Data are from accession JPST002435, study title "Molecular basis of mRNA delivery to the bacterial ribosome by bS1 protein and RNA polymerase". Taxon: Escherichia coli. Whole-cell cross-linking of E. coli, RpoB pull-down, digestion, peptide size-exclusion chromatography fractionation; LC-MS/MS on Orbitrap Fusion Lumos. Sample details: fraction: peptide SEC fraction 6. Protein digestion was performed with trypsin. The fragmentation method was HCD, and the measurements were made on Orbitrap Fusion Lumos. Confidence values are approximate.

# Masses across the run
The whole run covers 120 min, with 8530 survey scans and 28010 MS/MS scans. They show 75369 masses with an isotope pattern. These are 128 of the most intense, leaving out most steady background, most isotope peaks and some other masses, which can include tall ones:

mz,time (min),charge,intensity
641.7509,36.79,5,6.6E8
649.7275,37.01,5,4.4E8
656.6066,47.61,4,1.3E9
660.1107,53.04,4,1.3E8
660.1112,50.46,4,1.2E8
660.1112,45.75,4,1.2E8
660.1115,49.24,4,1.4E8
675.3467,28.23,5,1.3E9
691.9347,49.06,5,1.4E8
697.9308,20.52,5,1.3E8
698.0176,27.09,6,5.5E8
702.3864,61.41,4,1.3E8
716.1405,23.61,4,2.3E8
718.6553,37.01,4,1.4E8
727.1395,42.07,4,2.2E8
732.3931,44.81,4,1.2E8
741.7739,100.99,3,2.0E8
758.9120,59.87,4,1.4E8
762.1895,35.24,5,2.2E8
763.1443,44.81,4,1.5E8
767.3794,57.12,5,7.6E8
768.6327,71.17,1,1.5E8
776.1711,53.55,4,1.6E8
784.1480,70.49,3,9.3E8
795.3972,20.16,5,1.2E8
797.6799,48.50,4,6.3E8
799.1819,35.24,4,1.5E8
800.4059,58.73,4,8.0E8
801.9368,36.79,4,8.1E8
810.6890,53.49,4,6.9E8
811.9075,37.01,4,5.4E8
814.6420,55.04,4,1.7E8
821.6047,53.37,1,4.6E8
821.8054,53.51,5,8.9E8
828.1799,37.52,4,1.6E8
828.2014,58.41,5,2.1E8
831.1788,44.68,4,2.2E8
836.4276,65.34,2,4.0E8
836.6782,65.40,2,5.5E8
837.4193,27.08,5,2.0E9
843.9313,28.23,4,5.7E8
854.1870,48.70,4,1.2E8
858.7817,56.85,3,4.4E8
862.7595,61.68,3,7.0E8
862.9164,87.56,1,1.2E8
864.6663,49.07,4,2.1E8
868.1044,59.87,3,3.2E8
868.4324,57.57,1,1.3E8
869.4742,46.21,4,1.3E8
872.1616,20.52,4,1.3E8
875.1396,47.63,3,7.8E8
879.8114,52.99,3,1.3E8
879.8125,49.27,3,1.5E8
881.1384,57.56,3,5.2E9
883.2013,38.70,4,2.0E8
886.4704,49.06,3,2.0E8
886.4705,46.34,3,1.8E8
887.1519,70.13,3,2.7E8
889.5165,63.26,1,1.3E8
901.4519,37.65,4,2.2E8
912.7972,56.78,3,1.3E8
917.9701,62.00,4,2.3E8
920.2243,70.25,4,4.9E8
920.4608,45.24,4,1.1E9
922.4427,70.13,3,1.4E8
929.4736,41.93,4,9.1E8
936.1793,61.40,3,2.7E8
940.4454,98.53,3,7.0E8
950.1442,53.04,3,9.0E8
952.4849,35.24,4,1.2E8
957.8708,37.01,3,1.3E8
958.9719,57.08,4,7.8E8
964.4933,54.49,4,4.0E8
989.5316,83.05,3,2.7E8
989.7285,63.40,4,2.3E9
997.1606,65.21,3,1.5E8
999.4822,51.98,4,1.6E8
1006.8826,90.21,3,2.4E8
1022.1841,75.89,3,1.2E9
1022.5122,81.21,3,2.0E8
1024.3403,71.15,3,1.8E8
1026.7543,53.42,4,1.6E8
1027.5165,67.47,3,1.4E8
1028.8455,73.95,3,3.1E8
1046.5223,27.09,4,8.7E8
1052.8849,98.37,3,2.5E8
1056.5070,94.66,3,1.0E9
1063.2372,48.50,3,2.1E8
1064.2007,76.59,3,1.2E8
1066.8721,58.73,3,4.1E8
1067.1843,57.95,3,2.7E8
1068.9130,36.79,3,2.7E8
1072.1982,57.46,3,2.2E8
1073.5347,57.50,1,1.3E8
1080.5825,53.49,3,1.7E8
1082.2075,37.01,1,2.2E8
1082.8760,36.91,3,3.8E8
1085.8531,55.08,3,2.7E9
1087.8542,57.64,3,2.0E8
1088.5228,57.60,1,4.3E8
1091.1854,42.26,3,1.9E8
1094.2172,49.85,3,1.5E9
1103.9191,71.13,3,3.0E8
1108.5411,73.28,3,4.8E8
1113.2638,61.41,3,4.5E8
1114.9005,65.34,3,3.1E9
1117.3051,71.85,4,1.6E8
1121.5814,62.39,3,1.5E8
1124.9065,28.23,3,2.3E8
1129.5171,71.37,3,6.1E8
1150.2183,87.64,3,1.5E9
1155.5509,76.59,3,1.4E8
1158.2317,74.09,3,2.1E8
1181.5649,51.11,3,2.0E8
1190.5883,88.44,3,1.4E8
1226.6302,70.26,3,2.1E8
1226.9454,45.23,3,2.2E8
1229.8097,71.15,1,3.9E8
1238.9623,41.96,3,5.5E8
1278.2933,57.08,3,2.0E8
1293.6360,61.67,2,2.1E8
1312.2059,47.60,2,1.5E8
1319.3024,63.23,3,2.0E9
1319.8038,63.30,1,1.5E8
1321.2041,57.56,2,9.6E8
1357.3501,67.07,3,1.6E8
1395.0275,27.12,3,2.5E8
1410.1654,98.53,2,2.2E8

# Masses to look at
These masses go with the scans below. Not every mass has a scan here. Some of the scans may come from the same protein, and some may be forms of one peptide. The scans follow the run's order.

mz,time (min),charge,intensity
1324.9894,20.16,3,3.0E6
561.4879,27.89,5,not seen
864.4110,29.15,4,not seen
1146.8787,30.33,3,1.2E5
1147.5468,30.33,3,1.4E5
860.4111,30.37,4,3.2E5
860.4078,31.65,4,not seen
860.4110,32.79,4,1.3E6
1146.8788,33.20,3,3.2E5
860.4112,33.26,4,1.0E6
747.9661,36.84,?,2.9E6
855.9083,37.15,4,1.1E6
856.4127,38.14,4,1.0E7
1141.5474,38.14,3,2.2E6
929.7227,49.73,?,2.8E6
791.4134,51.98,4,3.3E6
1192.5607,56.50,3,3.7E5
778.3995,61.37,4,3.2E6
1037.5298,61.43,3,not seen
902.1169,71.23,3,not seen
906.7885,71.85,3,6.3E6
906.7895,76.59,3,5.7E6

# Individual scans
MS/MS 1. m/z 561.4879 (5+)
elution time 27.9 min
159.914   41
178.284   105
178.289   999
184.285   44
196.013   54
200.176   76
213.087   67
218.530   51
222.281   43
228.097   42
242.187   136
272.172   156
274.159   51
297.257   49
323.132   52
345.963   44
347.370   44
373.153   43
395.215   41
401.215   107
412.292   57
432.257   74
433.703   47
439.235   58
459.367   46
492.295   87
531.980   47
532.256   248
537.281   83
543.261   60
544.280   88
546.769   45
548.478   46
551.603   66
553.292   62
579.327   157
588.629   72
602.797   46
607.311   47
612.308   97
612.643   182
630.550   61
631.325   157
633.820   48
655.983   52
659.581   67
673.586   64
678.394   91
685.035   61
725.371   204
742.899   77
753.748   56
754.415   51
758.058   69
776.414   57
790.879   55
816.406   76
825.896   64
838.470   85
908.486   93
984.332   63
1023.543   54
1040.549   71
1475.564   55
Identified fragments:
272.17 y2 +PR
401.22 y3 +E
532.26 y4 +M
631.33 y5 +V
816.41 y7 +GQ
825.90 y15^2
588.63 y16^3 +I
612.31 y17^3 +A
655.98 y18^3 +M
412.29 b4
838.47 b8
1040.55 b10 +MA
758.06 b22^3
612.64 y17^3 13C
First choice: LGLKVPDDMAIAGFHGHDIGQVMEPR - high

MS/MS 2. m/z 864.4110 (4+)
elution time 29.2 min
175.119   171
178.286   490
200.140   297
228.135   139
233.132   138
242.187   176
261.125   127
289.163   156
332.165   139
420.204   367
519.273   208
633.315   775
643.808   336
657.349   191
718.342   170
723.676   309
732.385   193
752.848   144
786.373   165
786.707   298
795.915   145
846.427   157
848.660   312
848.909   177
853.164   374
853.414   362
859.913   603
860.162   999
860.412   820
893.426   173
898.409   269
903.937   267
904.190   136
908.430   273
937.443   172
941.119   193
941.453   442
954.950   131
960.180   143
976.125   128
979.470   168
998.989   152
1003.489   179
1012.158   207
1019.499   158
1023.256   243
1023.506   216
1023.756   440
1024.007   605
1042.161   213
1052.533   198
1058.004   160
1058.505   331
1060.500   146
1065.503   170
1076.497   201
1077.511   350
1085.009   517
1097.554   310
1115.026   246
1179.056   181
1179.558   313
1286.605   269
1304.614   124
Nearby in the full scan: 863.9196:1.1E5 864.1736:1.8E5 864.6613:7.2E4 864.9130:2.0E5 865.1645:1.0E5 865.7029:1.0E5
Identified fragments:
175.12 y1 +R
657.35 y5
1076.50 y9
752.85 y13^2
898.41 y15^2 +YQ
954.95 y16^2 +I
1085.01 y18^2 +PY
723.68 y18^3
1065.50 y28^3
261.13 b2 +M(ox)L
332.17 b3 +A
1286.61 b12
643.81 b12^2
233.13 a2
859.91 precursor-18^4
860.16 precursor-18^4 13C
860.41 precursor-18^4 13C2
First choice: M(ox)LAMVLHGMQGTPYIYQGEEIGM(ox)TNPHFTR - high

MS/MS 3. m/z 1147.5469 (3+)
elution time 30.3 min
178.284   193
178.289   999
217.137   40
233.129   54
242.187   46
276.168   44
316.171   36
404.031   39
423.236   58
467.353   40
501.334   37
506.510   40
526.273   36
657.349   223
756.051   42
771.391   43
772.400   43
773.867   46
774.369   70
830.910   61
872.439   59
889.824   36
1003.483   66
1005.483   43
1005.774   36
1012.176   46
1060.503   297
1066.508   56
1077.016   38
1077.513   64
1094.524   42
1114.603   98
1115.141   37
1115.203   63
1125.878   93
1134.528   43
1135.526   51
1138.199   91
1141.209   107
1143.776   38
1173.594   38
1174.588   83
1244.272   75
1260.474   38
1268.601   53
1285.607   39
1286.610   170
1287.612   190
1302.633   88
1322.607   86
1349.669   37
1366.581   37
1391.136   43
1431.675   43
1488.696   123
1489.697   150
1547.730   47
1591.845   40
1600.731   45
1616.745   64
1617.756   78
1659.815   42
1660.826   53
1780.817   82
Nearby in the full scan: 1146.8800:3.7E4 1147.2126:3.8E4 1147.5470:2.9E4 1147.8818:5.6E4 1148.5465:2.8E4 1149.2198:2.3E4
Identified fragments:
276.17 y2 +TR
423.24 y3 +F
657.35 y5 +PH
771.39 y6 +N
872.44 y7 +T
1003.48 y8 +M
1060.50 y9 +G
1173.59 y10 +I
1302.63 y11 +E
1431.68 y12 +E
1488.70 y13 +G
1616.75 y14 +Q
1077.02 y18^2
1285.61 y22^2
316.17 b3 +MLA
1286.61 b12
773.87 b14^2 +PY
1659.82 b15 +I
1268.60 b12-18
217.14 a2
1141.21 precursor-17^3
772.40 y6 13C
774.37 b14^2 13C
1077.51 y18^2 13C
1174.59 y10 13C
1287.61 b12 13C
1489.70 y13 13C
1617.76 y14 13C
1660.83 b15 13C
First choice: MLAM(ox)VLHGMQGTPYIYQGEEIGMTNPHFTR selected as M+2 - moderate; else MLAMVLHGM(ox)QGTPYIYQGEEIGMTNPHFTR selected as M+2 - very low

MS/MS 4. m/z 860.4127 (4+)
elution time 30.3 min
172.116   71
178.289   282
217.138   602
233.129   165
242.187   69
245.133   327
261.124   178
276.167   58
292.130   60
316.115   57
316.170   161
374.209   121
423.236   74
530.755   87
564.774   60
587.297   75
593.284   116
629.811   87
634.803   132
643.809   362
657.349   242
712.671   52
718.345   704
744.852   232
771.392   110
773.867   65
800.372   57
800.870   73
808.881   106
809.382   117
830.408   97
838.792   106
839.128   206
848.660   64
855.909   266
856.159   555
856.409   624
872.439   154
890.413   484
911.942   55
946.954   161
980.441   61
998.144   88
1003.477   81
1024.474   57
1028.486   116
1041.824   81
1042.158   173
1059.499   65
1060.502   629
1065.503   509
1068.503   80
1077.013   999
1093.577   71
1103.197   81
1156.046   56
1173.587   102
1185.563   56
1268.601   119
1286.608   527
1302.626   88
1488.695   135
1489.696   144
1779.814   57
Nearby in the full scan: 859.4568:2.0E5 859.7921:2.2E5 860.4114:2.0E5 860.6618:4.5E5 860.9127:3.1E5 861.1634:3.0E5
Compared with scan 2, the neutral mass is about 15.99 Da lighter. Recurring here: scan 2's b12, b12^2, y5 and y28^3. Moved by the same mass, divided by the ion's charge: that scan's b2 to 245.13, b3 to 316.17, y9 to 1060.50, y13^2 to 744.85, y15^2 to 890.41.
Identified fragments:
276.17 y2 +TR
423.24 y3 +F
657.35 y5 +PH
771.39 y6 +N
872.44 y7 +T
1003.48 y8 +M
1060.50 y9 +G
530.76 y9^2
1173.59 y10 +I
587.30 y10^2
1302.63 y11 +E
1488.70 y13 +GE
744.85 y13^2
808.88 y14^2 +Q
1779.81 y15 +Y
890.41 y15^2
946.95 y16^2 +I
1028.49 y17^2 +Y
1077.01 y18^2 +P
718.35 y18^3
1156.05 y20^2 +GT
998.14 y26^3
1041.82 y27^3 +M
1065.50 y28^3 +A
1103.20 y29^3 +L
245.13 b2 +ML
316.17 b3 +A
564.77 b10^2
1185.56 b11 +G
593.28 b11^2
1286.61 b12 +T
643.81 b12^2
773.87 b14^2 +PY
830.41 b15^2 +I
911.94 b16^2 +Y
800.37 y14-17^2
1068.50 y18-17^2
1268.60 b12-18
634.80 b12-18^2
217.14 a2
855.91 precursor-18^4
856.16 precursor-17^4
233.13 int(PY-28)
261.12 int(PY)
292.13 int(YQ)
316.12 int(GEE)
374.21 int(PYI)
800.87 y14-17^2 13C
809.38 y14^2 13C
856.41 precursor-17^4 13C
1042.16 y27^3 13C
1489.70 y13 13C
First choice: MLAMVLHGM(ox)QGTPYIYQGEEIGMTNPHFTR - low; else MLAM(ox)VLHGMQGTPYIYQGEEIGMTNPHFTR - low

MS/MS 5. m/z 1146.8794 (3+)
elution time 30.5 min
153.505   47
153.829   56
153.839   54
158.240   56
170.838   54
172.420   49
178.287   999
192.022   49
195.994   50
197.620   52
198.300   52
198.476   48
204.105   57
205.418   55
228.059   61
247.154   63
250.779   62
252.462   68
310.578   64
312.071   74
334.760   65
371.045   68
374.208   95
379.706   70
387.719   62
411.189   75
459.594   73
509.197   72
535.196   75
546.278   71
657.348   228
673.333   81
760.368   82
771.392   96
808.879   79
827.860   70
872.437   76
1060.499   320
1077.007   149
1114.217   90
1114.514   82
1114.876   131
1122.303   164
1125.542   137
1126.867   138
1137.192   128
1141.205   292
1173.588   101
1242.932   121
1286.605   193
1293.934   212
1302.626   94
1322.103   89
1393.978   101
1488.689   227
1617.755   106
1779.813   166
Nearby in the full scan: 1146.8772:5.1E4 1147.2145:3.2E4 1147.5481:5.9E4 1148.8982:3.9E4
Compared with scan 2, the neutral mass is about 16.00 Da lighter. Recurring here: that scan's b12 and y5. Shifted by that mass, divided by the ion's charge: that scan's y9 to 1060.50, y18^2 to 1077.01.
Identified fragments:
657.35 y5
771.39 y6 +N
872.44 y7 +T
1060.50 y9 +GM
1173.59 y10 +I
1302.63 y11 +E
1488.69 y13 +GE
808.88 y14^2 +Q
1779.81 y15 +Y
1077.01 y18^2 +PYI
1322.10 y23^2
546.28 b5
1286.61 b12
1125.54 precursor-64^3
1141.21 precursor-17^3
374.21 int(PYI)
First choice: MLAMVLHGM(ox)QGTPYIYQGEEIGMTNPHFTR - high

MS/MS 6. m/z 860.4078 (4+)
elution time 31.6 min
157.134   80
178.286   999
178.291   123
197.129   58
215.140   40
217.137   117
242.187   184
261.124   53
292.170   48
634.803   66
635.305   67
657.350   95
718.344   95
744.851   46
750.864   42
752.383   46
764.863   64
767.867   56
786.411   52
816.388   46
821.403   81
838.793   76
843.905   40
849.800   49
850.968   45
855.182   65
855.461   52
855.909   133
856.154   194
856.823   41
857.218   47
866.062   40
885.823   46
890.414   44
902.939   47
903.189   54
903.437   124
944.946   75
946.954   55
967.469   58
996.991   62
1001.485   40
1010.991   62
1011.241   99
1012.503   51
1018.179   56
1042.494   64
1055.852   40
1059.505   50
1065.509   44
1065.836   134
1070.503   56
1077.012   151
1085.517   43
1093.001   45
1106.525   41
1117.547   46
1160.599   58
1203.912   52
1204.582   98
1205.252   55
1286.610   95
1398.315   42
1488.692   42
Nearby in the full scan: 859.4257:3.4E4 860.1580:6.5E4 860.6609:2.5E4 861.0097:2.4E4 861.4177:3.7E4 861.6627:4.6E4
Identified fragments:
657.35 y5
1488.69 y13
744.85 y13^2
890.41 y15^2 +YQ
946.95 y16^2 +I
1077.01 y18^2 +PY
718.34 y18^3
261.12 b2 +M(ox)L
1286.61 b12
1042.49 y9-18
197.13 b2-64
634.80 b12-18^2
764.86 b14-18^2
821.40 b15-18^2
902.94 b16-18^2
855.91 precursor-18^4
856.15 precursor-17^4
635.31 b12-18^2 13C
First choice: M(ox)LAMVLHGMQGTPYIYQGEEIGMTNPHFTR - very low; else MLAMVLHGM(ox)QGTPYIYQGEEIGMTNPHFTR - very low; else MLAM(ox)VLHGMQGTPYIYQGEEIGMTNPHFTR - very low

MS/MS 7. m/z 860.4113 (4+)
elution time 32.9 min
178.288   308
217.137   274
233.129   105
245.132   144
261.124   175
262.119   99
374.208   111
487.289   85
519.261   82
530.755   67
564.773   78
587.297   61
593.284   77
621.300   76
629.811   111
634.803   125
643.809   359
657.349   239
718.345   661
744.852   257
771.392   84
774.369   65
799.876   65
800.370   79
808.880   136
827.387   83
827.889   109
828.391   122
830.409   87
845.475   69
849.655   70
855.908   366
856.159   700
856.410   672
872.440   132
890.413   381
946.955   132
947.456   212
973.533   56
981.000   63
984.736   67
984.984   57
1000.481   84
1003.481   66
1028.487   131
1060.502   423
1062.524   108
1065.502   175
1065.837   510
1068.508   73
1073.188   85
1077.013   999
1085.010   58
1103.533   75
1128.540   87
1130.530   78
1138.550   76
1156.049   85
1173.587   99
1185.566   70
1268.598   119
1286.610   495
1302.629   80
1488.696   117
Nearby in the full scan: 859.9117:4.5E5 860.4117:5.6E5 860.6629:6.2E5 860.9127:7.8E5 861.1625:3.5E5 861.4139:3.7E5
Same neutral mass as scan 5, in a different charge state, but 2 min later. A modification may sit on another residue here, which would move the fragments between the two sites. The peaks in common include that scan's y6, y7, y9, y10, y11, y13, y14^2 and y18^2.
Identified fragments:
657.35 y5
771.39 y6 +N
872.44 y7 +T
1003.48 y8 +M
1060.50 y9 +G
530.76 y9^2
1173.59 y10 +I
587.30 y10^2
1302.63 y11 +E
1488.70 y13 +GE
744.85 y13^2
808.88 y14^2 +Q
890.41 y15^2 +Y
946.96 y16^2 +I
1028.49 y17^2 +Y
1077.01 y18^2 +P
718.35 y18^3
1156.05 y20^2 +GT
1065.50 y28^3
245.13 b2 +ML
1000.48 b9
1128.54 b10 +Q
564.77 b10^2
1185.57 b11 +G
593.28 b11^2
1286.61 b12 +T
643.81 b12^2
830.41 b15^2 +PYI
799.88 y14-18^2
800.37 y14-17^2
1068.51 y18-17^2
1268.60 b12-18
634.80 b12-18^2
217.14 a2
855.91 precursor-18^4
856.16 precursor-17^4
233.13 int(PY-28)
261.12 int(PY)
374.21 int(PYI)
856.41 precursor-17^4 13C
947.46 y16^2 13C
1065.84 y28^3 13C
First choice: MLAM(ox)VLHGMQGTPYIYQGEEIGMTNPHFTR - low; else MLAMVLHGM(ox)QGTPYIYQGEEIGMTNPHFTR - very low

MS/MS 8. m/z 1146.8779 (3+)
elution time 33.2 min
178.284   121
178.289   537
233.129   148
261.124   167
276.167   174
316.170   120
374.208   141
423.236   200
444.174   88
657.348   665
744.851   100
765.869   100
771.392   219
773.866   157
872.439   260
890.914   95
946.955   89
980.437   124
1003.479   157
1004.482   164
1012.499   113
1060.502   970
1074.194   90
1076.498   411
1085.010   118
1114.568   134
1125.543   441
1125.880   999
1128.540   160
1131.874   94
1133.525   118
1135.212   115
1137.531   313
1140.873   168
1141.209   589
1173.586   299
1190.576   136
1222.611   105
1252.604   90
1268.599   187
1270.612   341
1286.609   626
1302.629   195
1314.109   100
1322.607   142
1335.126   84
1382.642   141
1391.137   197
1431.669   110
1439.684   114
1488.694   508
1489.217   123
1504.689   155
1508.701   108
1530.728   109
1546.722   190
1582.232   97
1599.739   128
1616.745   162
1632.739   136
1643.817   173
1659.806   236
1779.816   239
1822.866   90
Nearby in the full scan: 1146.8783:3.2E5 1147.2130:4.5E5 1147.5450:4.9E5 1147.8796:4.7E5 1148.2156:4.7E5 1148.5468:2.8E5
Same precursor as scan 5, but 3 min later. A modification may sit on another residue here, which would move the fragments between the two sites. Recurring here: that scan's y5, y6, y7, y9, y10, y11, y13 and y15.
Identified fragments:
276.17 y2 +TR
423.24 y3 +F
657.35 y5 +PH
771.39 y6 +N
872.44 y7 +T
1003.48 y8 +M
1060.50 y9 +G
1173.59 y10 +I
1302.63 y11 +E
1431.67 y12 +E
1488.69 y13 +G
744.85 y13^2
1616.75 y14 +Q
1779.82 y15 +Y
946.96 y16^2 +I
1314.11 y23^2
1382.64 y24^2 +H
316.17 b3 +MLA
1128.54 b10
1286.61 b12 +GT
1546.72 b14 +PY
773.87 b14^2
1659.81 b15 +I
1822.87 b16 +Y
1004.48 b18^2 +QG
1133.53 b20^2 +EE
1508.70 b27^2
1582.23 b28^2 +F
1599.74 y14-17
1222.61 b12-64
1268.60 b12-18
1125.54 precursor-64^3
1140.87 precursor-18^3
1141.21 precursor-17^3
233.13 int(PY-28)
261.12 int(PY)
374.21 int(PYI)
444.17 int(QGEE)
1125.88 precursor-64^3 13C
First choice: MLAM(ox)VLHGMQGTPYIYQGEEIGMTNPHFTR - high; else M(ox)LAMVLHGMQGTPYIYQGEEIGMTNPHFTR - very low

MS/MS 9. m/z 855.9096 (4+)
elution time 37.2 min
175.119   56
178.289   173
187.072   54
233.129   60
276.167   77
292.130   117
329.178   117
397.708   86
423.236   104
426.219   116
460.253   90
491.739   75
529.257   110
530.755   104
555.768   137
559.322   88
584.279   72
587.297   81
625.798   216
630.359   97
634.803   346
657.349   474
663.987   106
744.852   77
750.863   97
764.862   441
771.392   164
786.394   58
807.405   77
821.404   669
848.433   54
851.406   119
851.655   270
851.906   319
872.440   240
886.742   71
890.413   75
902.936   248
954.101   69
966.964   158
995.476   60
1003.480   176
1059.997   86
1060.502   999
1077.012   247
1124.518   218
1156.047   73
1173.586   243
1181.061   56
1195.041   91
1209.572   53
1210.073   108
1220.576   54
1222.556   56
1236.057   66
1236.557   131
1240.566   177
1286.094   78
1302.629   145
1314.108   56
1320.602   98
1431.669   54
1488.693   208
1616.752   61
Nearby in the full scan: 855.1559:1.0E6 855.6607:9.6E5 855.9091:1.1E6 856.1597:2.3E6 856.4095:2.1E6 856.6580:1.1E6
Identified fragments: none
First choice: none found

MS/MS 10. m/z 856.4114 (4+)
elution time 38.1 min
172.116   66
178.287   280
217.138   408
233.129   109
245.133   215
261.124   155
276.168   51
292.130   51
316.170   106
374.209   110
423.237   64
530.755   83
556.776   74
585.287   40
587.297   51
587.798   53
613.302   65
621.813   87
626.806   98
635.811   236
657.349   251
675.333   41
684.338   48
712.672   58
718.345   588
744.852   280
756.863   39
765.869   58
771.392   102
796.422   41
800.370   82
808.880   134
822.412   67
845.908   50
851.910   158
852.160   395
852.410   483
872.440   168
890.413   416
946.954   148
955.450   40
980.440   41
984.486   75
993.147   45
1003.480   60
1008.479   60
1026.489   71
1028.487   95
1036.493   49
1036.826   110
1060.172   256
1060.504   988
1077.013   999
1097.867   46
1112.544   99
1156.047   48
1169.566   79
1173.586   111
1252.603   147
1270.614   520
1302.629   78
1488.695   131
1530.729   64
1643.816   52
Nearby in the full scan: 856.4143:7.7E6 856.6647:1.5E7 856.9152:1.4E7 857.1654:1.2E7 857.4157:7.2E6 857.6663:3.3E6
Against scan 8, this peptide measures about 16.00 Da lighter. Shared peaks include that scan's y7, y8, y9, y10, y11, y13, y13^2 and y16^2. Shifted by that mass, divided by the ion's charge: that scan's b10 to 1112.54, b12 to 1270.61, b14 to 1530.73, b14^2 to 765.87, b15 to 1643.82.
Identified fragments:
276.17 y2 +TR
423.24 y3 +F
657.35 y5 +PH
771.39 y6 +N
872.44 y7 +T
1003.48 y8 +M
1060.50 y9 +G
530.76 y9^2
1173.59 y10 +I
587.30 y10^2
1302.63 y11 +E
1488.70 y13 +GE
744.85 y13^2
808.88 y14^2 +Q
890.41 y15^2 +Y
946.95 y16^2 +I
1028.49 y17^2 +Y
1077.01 y18^2 +P
718.35 y18^3
1156.05 y20^2 +GT
1036.49 y27^3
1060.17 y28^3 +A
1097.87 y29^3 +L
245.13 b2 +ML
316.17 b3 +A
796.42 b7
984.49 b9 +GM
1112.54 b10 +Q
556.78 b10^2
1169.57 b11 +G
585.29 b11^2
1270.61 b12 +T
635.81 b12^2
684.34 b13^2 +P
1530.73 b14 +Y
765.87 b14^2
1643.82 b15 +I
822.41 b15^2
800.37 y14-17^2
1252.60 b12-18
626.81 b12-18^2
675.33 b13-18^2
756.86 b14-18^2
217.14 a2
851.91 precursor-18^4
852.16 precursor-17^4
233.13 int(PY-28)
261.12 int(PY)
292.13 int(YQ)
374.21 int(PYI)
587.80 y10^2 13C
852.41 precursor-17^4 13C
1036.83 y27^3 13C
First choice: MLAMVLHGMQGTPYIYQGEEIGMTNPHFTR - very high

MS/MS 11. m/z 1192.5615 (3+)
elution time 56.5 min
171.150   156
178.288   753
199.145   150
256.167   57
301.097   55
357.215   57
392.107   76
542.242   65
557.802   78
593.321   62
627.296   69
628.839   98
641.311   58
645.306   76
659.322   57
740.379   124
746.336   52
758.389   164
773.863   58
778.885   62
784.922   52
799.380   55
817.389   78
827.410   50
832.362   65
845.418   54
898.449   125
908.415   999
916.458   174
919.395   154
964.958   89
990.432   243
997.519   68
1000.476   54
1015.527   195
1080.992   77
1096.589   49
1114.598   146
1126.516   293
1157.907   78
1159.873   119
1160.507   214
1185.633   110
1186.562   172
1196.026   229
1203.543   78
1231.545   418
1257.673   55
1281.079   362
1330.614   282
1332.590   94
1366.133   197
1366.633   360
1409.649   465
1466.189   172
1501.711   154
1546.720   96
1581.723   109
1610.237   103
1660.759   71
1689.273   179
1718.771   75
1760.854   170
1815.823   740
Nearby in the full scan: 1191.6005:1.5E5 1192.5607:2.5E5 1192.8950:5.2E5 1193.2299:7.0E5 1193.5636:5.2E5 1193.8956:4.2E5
Identified fragments:
832.36 y6
919.40 y7 +S
990.43 y8 +A
1203.54 y10 +NV
1332.59 y11 +E
1546.72 y13 +TL
773.86 y13^2
1718.77 y15 +GD
1815.82 y16 +P
908.42 y16^2
964.96 y17^2 +L
1000.48 y18^2 +A
1160.51 y20^2 +C(cam)C(cam)
1196.03 y21^2 +A
1231.55 y22^2 +A
1281.08 y23^2 +V
1330.61 y24^2 +V
1366.13 y25^2 +A
1409.65 y26^2 +S
1466.19 y27^2 +L
1501.71 y28^2 +A
1581.72 y29^2 +C(cam)
1610.24 y30^2 +G
1660.76 y31^2 +T
1689.27 y32^2 +G
1126.52 y32^3
199.15 b2 +VV
256.17 b3 +G
357.22 b4 +T
645.31 b7 +GC(cam)A
758.39 b8 +L
845.42 b9 +S
916.46 b10 +A
1015.53 b11 +V
1114.60 b12 +V
1185.63 b13 +A
1760.85 b18
627.30 b7-18
740.38 b8-18
827.41 b9-18
898.45 b10-18
997.52 b11-18
1096.59 b12-18
171.15 a2
1186.56 precursor-18^3
392.11 int(AC(cam)C(cam))
1366.63 y25^2 13C
First choice: VVGTGC(cam)ALSAVVAAC(cam)C(cam)ALPGDTLENVASAC(cam)HWMK - very high

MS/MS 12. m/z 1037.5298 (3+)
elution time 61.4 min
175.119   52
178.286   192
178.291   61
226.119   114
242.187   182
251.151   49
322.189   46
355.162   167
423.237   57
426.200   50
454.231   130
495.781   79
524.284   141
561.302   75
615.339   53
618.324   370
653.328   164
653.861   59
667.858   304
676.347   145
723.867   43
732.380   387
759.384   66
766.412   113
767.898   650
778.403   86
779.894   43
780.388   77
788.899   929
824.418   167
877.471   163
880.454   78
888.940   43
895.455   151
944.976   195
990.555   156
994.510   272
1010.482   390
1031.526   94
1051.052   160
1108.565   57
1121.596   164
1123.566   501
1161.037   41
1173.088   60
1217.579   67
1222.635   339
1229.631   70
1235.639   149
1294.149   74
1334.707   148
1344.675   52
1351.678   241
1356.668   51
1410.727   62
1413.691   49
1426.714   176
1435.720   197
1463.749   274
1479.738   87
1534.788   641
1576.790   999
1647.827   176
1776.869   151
Identified fragments:
175.12 y1 +R
322.19 y2 +F
423.24 y3 +T
524.28 y4 +T
653.33 y5 +E
766.41 y6 +L
895.46 y7 +E
1010.48 y8 +D
1123.57 y9 +I
1222.64 y10 +V
1351.68 y11 +E
676.35 y11^2
1479.74 y12 +Q
1576.79 y13 +P
788.90 y13^2
1647.83 y14 +A
824.42 y14^2
1776.87 y15 +E
888.94 y15^2
251.15 b2 +LH
615.34 b5 +K(fo)AH
778.40 b6 +Y
877.47 b7 +V
990.56 b8 +L
495.78 b8^2
1121.60 b9 +M
561.30 b9^2
1235.64 b10 +N
618.32 b10^2
1334.71 b11 +V
667.86 b11^2
1463.75 b12 +E
732.38 b12^2
1534.79 b13 +A
767.90 b13^2
880.45 b15^2 +PQ
944.98 b16^2 +E
994.51 b17^2 +V
1051.05 b18^2 +I
1108.57 b19^2 +D
1173.09 b20^2 +E
1229.63 b21^2 +L
1294.15 b22^2 +E
1344.68 b23^2 +T
779.89 y13-18^2
780.39 y13-17^2
723.87 b12-17^2
759.38 b13-17^2
1031.53 precursor-18^3
226.12 int(PQ)
355.16 int(PQE)
426.20 int(EAPQ)
454.23 int(PQEV)
First choice: LHK(fo)AHYVLMNVEAPQEVIDELETTFR - high

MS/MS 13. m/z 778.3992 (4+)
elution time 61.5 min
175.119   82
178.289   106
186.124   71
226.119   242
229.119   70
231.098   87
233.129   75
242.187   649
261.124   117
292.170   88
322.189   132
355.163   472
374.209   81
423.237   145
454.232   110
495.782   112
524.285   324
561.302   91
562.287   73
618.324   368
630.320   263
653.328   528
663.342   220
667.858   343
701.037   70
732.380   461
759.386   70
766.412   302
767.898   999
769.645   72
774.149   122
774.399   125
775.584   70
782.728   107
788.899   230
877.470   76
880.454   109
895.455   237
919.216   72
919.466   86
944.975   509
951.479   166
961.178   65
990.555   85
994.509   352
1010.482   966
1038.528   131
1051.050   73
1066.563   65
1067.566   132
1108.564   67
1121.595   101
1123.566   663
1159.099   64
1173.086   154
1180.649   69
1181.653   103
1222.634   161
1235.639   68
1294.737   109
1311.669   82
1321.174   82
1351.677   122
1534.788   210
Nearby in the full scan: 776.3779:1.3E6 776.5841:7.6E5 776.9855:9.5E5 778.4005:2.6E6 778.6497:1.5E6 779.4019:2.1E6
Same neutral mass as scan 12, in a different charge state and at about the same time. The peaks in common include scan 12's y5, y6, y7, y8, y9, y10, y11 and y13^2.
Identified fragments:
175.12 y1 +R
322.19 y2 +F
423.24 y3 +T
524.29 y4 +T
653.33 y5 +E
766.41 y6 +L
895.46 y7 +E
1010.48 y8 +D
1123.57 y9 +I
562.29 y9^2
1222.63 y10 +V
1351.68 y11 +E
788.90 y13^2 +PQ
877.47 b7
990.56 b8 +L
495.78 b8^2
1121.60 b9 +M
561.30 b9^2
1235.64 b10 +N
618.32 b10^2
667.86 b11^2 +V
732.38 b12^2 +E
1534.79 b13 +A
767.90 b13^2
880.45 b15^2 +PQ
944.98 b16^2 +E
630.32 b16^3
994.51 b17^2 +V
663.34 b17^3
1051.05 b18^2 +I
701.04 b18^3
1108.56 b19^2 +D
1173.09 b20^2 +E
759.39 b13-17^2
774.15 precursor-17^4
226.12 int(PQ)
229.12 int(VE)
231.10 int(ET)
355.16 int(PQE)
454.23 int(PQEV)
774.40 precursor-17^4 13C
First choice: LHK(fo)AHYVLMNVEAPQEVIDELETTFR - high

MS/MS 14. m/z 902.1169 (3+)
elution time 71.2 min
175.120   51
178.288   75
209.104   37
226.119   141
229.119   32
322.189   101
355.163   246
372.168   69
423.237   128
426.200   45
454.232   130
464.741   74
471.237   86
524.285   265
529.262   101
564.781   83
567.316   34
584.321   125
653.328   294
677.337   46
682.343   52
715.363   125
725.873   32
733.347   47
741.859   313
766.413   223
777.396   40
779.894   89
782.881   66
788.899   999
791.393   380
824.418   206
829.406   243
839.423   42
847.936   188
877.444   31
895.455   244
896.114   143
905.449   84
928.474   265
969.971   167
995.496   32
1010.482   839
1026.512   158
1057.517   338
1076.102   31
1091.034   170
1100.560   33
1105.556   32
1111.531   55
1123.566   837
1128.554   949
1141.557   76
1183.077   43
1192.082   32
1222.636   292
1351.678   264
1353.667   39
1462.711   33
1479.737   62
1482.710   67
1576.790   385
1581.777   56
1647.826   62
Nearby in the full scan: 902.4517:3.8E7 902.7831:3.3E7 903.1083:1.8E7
Against scan 12, this peptide measures about 406.24 Da lighter. Shared peaks include that scan's y9, y10, y11, y12, y13, y13^2, y14 and y14^2. Shifted by that mass: scan 12's b5 to 209.10 (b2 here), b6 to 372.17 (b3 here), b7 to 471.24 (b4 here), b8 to 584.32 (b5 here), b9 to 715.36 (b6 here).
Identified fragments:
175.12 y1 +R
322.19 y2 +F
423.24 y3 +T
524.29 y4 +T
653.33 y5 +E
766.41 y6 +L
895.46 y7 +E
1010.48 y8 +D
1123.57 y9 +I
1222.64 y10 +V
1351.68 y11 +E
1479.74 y12 +Q
1576.79 y13 +P
788.90 y13^2
1647.83 y14 +A
824.42 y14^2
995.50 y17^2 +NVE
209.10 b2 +AH
372.17 b3 +Y
471.24 b4 +V
584.32 b5 +L
715.36 b6 +M
829.41 b7 +N
928.47 b8 +V
464.74 b8^2
1057.52 b9 +E
529.26 b9^2
1128.55 b10 +A
564.78 b10^2
1353.67 b12 +PQ
677.34 b12^2
1482.71 b13 +E
741.86 b13^2
1581.78 b14 +V
791.39 b14^2
847.94 b15^2 +I
905.45 b16^2 +D
969.97 b17^2 +E
1026.51 b18^2 +L
1091.03 b19^2 +E
1141.56 b20^2 +T
1192.08 b21^2 +T
877.44 y7-18
1105.56 y9-18
1462.71 y12-17
779.89 y13-18^2
1111.53 b10-17
733.35 b13-17^2
782.88 b14-17^2
839.42 b15-17^2
1183.08 b21-18^2
1100.56 a10
896.11 precursor-18^3
226.12 int(PQ)
229.12 int(VE)
355.16 int(PQE)
426.20 int(EAPQ)
454.23 int(PQEV)
567.32 int(PQEVI)
682.34 int(PQEVID)
First choice: AHYVLMNVEAPQEVIDELETTFR - very high

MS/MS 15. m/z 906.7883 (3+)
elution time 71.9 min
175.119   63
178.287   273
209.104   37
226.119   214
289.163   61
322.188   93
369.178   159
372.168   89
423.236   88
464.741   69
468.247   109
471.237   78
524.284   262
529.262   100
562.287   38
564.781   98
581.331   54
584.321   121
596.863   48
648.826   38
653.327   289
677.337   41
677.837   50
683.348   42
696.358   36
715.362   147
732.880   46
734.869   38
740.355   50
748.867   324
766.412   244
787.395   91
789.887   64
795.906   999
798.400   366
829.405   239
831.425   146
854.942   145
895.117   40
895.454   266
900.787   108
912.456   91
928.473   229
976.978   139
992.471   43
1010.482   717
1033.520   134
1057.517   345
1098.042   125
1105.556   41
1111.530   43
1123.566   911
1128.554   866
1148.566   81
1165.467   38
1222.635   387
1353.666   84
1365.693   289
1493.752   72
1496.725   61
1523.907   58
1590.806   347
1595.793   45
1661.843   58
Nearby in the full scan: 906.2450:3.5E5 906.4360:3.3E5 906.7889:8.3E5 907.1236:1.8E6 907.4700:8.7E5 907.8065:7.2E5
Compared with scan 14, this peptide measures about 14.01 Da heavier. Shared peaks include that scan's y3, y4, y5, y6, y7, y8, y9 and y10. Moved by the same mass, divided by the ion's charge: scan 14's b13 to 1496.73, b13^2 to 748.87, b14 to 1595.79, b14^2 to 798.40, b15^2 to 854.94.
Identified fragments:
175.12 y1 +R
322.19 y2 +F
423.24 y3 +T
524.28 y4 +T
653.33 y5 +E
766.41 y6 +L
895.45 y7 +E
1010.48 y8 +D
1123.57 y9 +I
562.29 y9^2
1222.64 y10 +V
1365.69 y11 +E(me)
683.35 y11^2
1493.75 y12 +Q
1590.81 y13 +P
795.91 y13^2
1661.84 y14 +A
831.43 y14^2
209.10 b2 +AH
372.17 b3 +Y
471.24 b4 +V
584.32 b5 +L
715.36 b6 +M
829.41 b7 +N
928.47 b8 +V
464.74 b8^2
1057.52 b9 +E
529.26 b9^2
1128.55 b10 +A
564.78 b10^2
1353.67 b12 +PQ
677.34 b12^2
1496.73 b13 +E(me)
748.87 b13^2
1595.79 b14 +V
798.40 b14^2
854.94 b15^2 +I
912.46 b16^2 +D
976.98 b17^2 +E
1033.52 b18^2 +L
1098.04 b19^2 +E
1148.57 b20^2 +T
992.47 y8-18
1105.56 y9-18
787.40 y13-17^2
1111.53 b10-17
740.36 b13-17^2
789.89 b14-17^2
900.79 precursor-18^3
226.12 int(PQ)
369.18 int(PQE(me))
468.25 int(PQE(me)V)
581.33 int(PQE(me)VI)
696.36 int(PQE(me)VID)
677.84 b12^2 13C
First choice: AHYVLMNVEAPQE(me)VIDELETTFR - high

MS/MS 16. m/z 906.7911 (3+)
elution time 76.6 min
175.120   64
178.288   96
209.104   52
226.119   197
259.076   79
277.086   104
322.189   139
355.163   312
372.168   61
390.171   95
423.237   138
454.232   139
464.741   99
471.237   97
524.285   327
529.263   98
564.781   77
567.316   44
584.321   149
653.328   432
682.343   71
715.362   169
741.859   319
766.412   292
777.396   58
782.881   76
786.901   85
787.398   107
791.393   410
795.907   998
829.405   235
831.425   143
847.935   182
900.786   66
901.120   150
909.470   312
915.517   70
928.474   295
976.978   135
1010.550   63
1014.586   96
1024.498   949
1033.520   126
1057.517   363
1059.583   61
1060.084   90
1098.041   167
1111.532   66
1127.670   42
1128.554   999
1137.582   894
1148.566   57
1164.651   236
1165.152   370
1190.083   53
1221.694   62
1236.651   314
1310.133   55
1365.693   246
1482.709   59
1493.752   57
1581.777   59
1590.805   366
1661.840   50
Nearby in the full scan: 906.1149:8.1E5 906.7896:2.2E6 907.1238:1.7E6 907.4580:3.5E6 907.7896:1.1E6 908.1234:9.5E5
The same precursor as scan 15, but 5 min later. A modification may sit on another residue here, which would move the fragments between the two sites. Shared peaks include scan 15's y5, y6, y11, y12, y13, y13^2, y14 and y14^2.
Identified fragments:
175.12 y1 +R
322.19 y2 +F
423.24 y3 +T
524.29 y4 +T
653.33 y5 +E
766.41 y6 +L
909.47 y7 +E(me)
1024.50 y8 +D
1137.58 y9 +I
1236.65 y10 +V
1365.69 y11 +E
1493.75 y12 +Q
1590.81 y13 +P
795.91 y13^2
1661.84 y14 +A
831.43 y14^2
209.10 b2 +AH
372.17 b3 +Y
471.24 b4 +V
584.32 b5 +L
715.36 b6 +M
829.41 b7 +N
928.47 b8 +V
464.74 b8^2
1057.52 b9 +E
529.26 b9^2
1128.55 b10 +A
564.78 b10^2
1482.71 b13 +PQE
741.86 b13^2
1581.78 b14 +V
791.39 b14^2
847.94 b15^2 +I
976.98 b17^2 +DE(me)
1033.52 b18^2 +L
1098.04 b19^2 +E
1148.57 b20^2 +T
786.90 y13-18^2
787.40 y13-17^2
1111.53 b10-17
782.88 b14-17^2
1190.08 b21-18^2
900.79 precursor-18^3
901.12 precursor-17^3
226.12 int(PQ)
355.16 int(PQE)
454.23 int(PQEV)
567.32 int(PQEVI)
682.34 int(PQEVID)
First choice: AHYVLMNVEAPQEVIDE(me)LETTFR - high

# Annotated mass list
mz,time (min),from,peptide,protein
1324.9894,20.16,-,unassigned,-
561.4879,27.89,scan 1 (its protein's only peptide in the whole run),LGLKVPDDMAIAGFHGHDIGQVMEPR,gntR (rests on one peptide)
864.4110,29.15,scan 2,M(ox)LAMVLHGMQGTPYIYQGEEIGM(ox)TNPHFTR,treC
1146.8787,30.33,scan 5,MLAMVLHGM(ox)QGTPYIYQGEEIGMTNPHFTR,treC
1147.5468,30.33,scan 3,MLAM(ox)VLHGMQGTPYIYQGEEIGMTNPHFTR selected as M+2 (site uncertain),treC
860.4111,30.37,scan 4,MLAMVLHGM(ox)QGTPYIYQGEEIGMTNPHFTR (site uncertain),treC
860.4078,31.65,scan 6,M(ox)LAMVLHGMQGTPYIYQGEEIGMTNPHFTR (only a guess),"treC, if the peptide is right"
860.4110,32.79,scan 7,MLAM(ox)VLHGMQGTPYIYQGEEIGMTNPHFTR (site uncertain),treC
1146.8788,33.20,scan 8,MLAM(ox)VLHGMQGTPYIYQGEEIGMTNPHFTR (site uncertain),treC
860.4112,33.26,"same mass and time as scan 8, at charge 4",MLAM(ox)VLHGMQGTPYIYQGEEIGMTNPHFTR (site uncertain),treC
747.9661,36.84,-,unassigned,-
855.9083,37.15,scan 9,unassigned,-
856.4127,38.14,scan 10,MLAMVLHGMQGTPYIYQGEEIGMTNPHFTR,treC
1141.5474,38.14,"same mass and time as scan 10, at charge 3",MLAMVLHGMQGTPYIYQGEEIGMTNPHFTR,treC
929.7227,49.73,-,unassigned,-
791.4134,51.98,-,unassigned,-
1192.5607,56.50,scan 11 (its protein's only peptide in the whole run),VVGTGC(cam)ALSAVVAAC(cam)C(cam)ALPGDTLENVASAC(cam)HWMK,thiM (rests on one peptide)
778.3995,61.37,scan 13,LHK(fo)AHYVLMNVEAPQEVIDELETTFR,rpsF
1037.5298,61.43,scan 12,LHK(fo)AHYVLMNVEAPQEVIDELETTFR,rpsF
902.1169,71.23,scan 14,AHYVLMNVEAPQEVIDELETTFR,rpsF
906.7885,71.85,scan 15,AHYVLMNVEAPQE(me)VIDELETTFR,rpsF
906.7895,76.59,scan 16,AHYVLMNVEAPQEVIDE(me)LETTFR,rpsF

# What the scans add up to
- Scans 12, 13, 14, 15 and 16: 2 peptides of Small ribosomal subunit protein bS6 (rpsF, P0A4D1). These scans cover residues 54-79 of its 131 residues.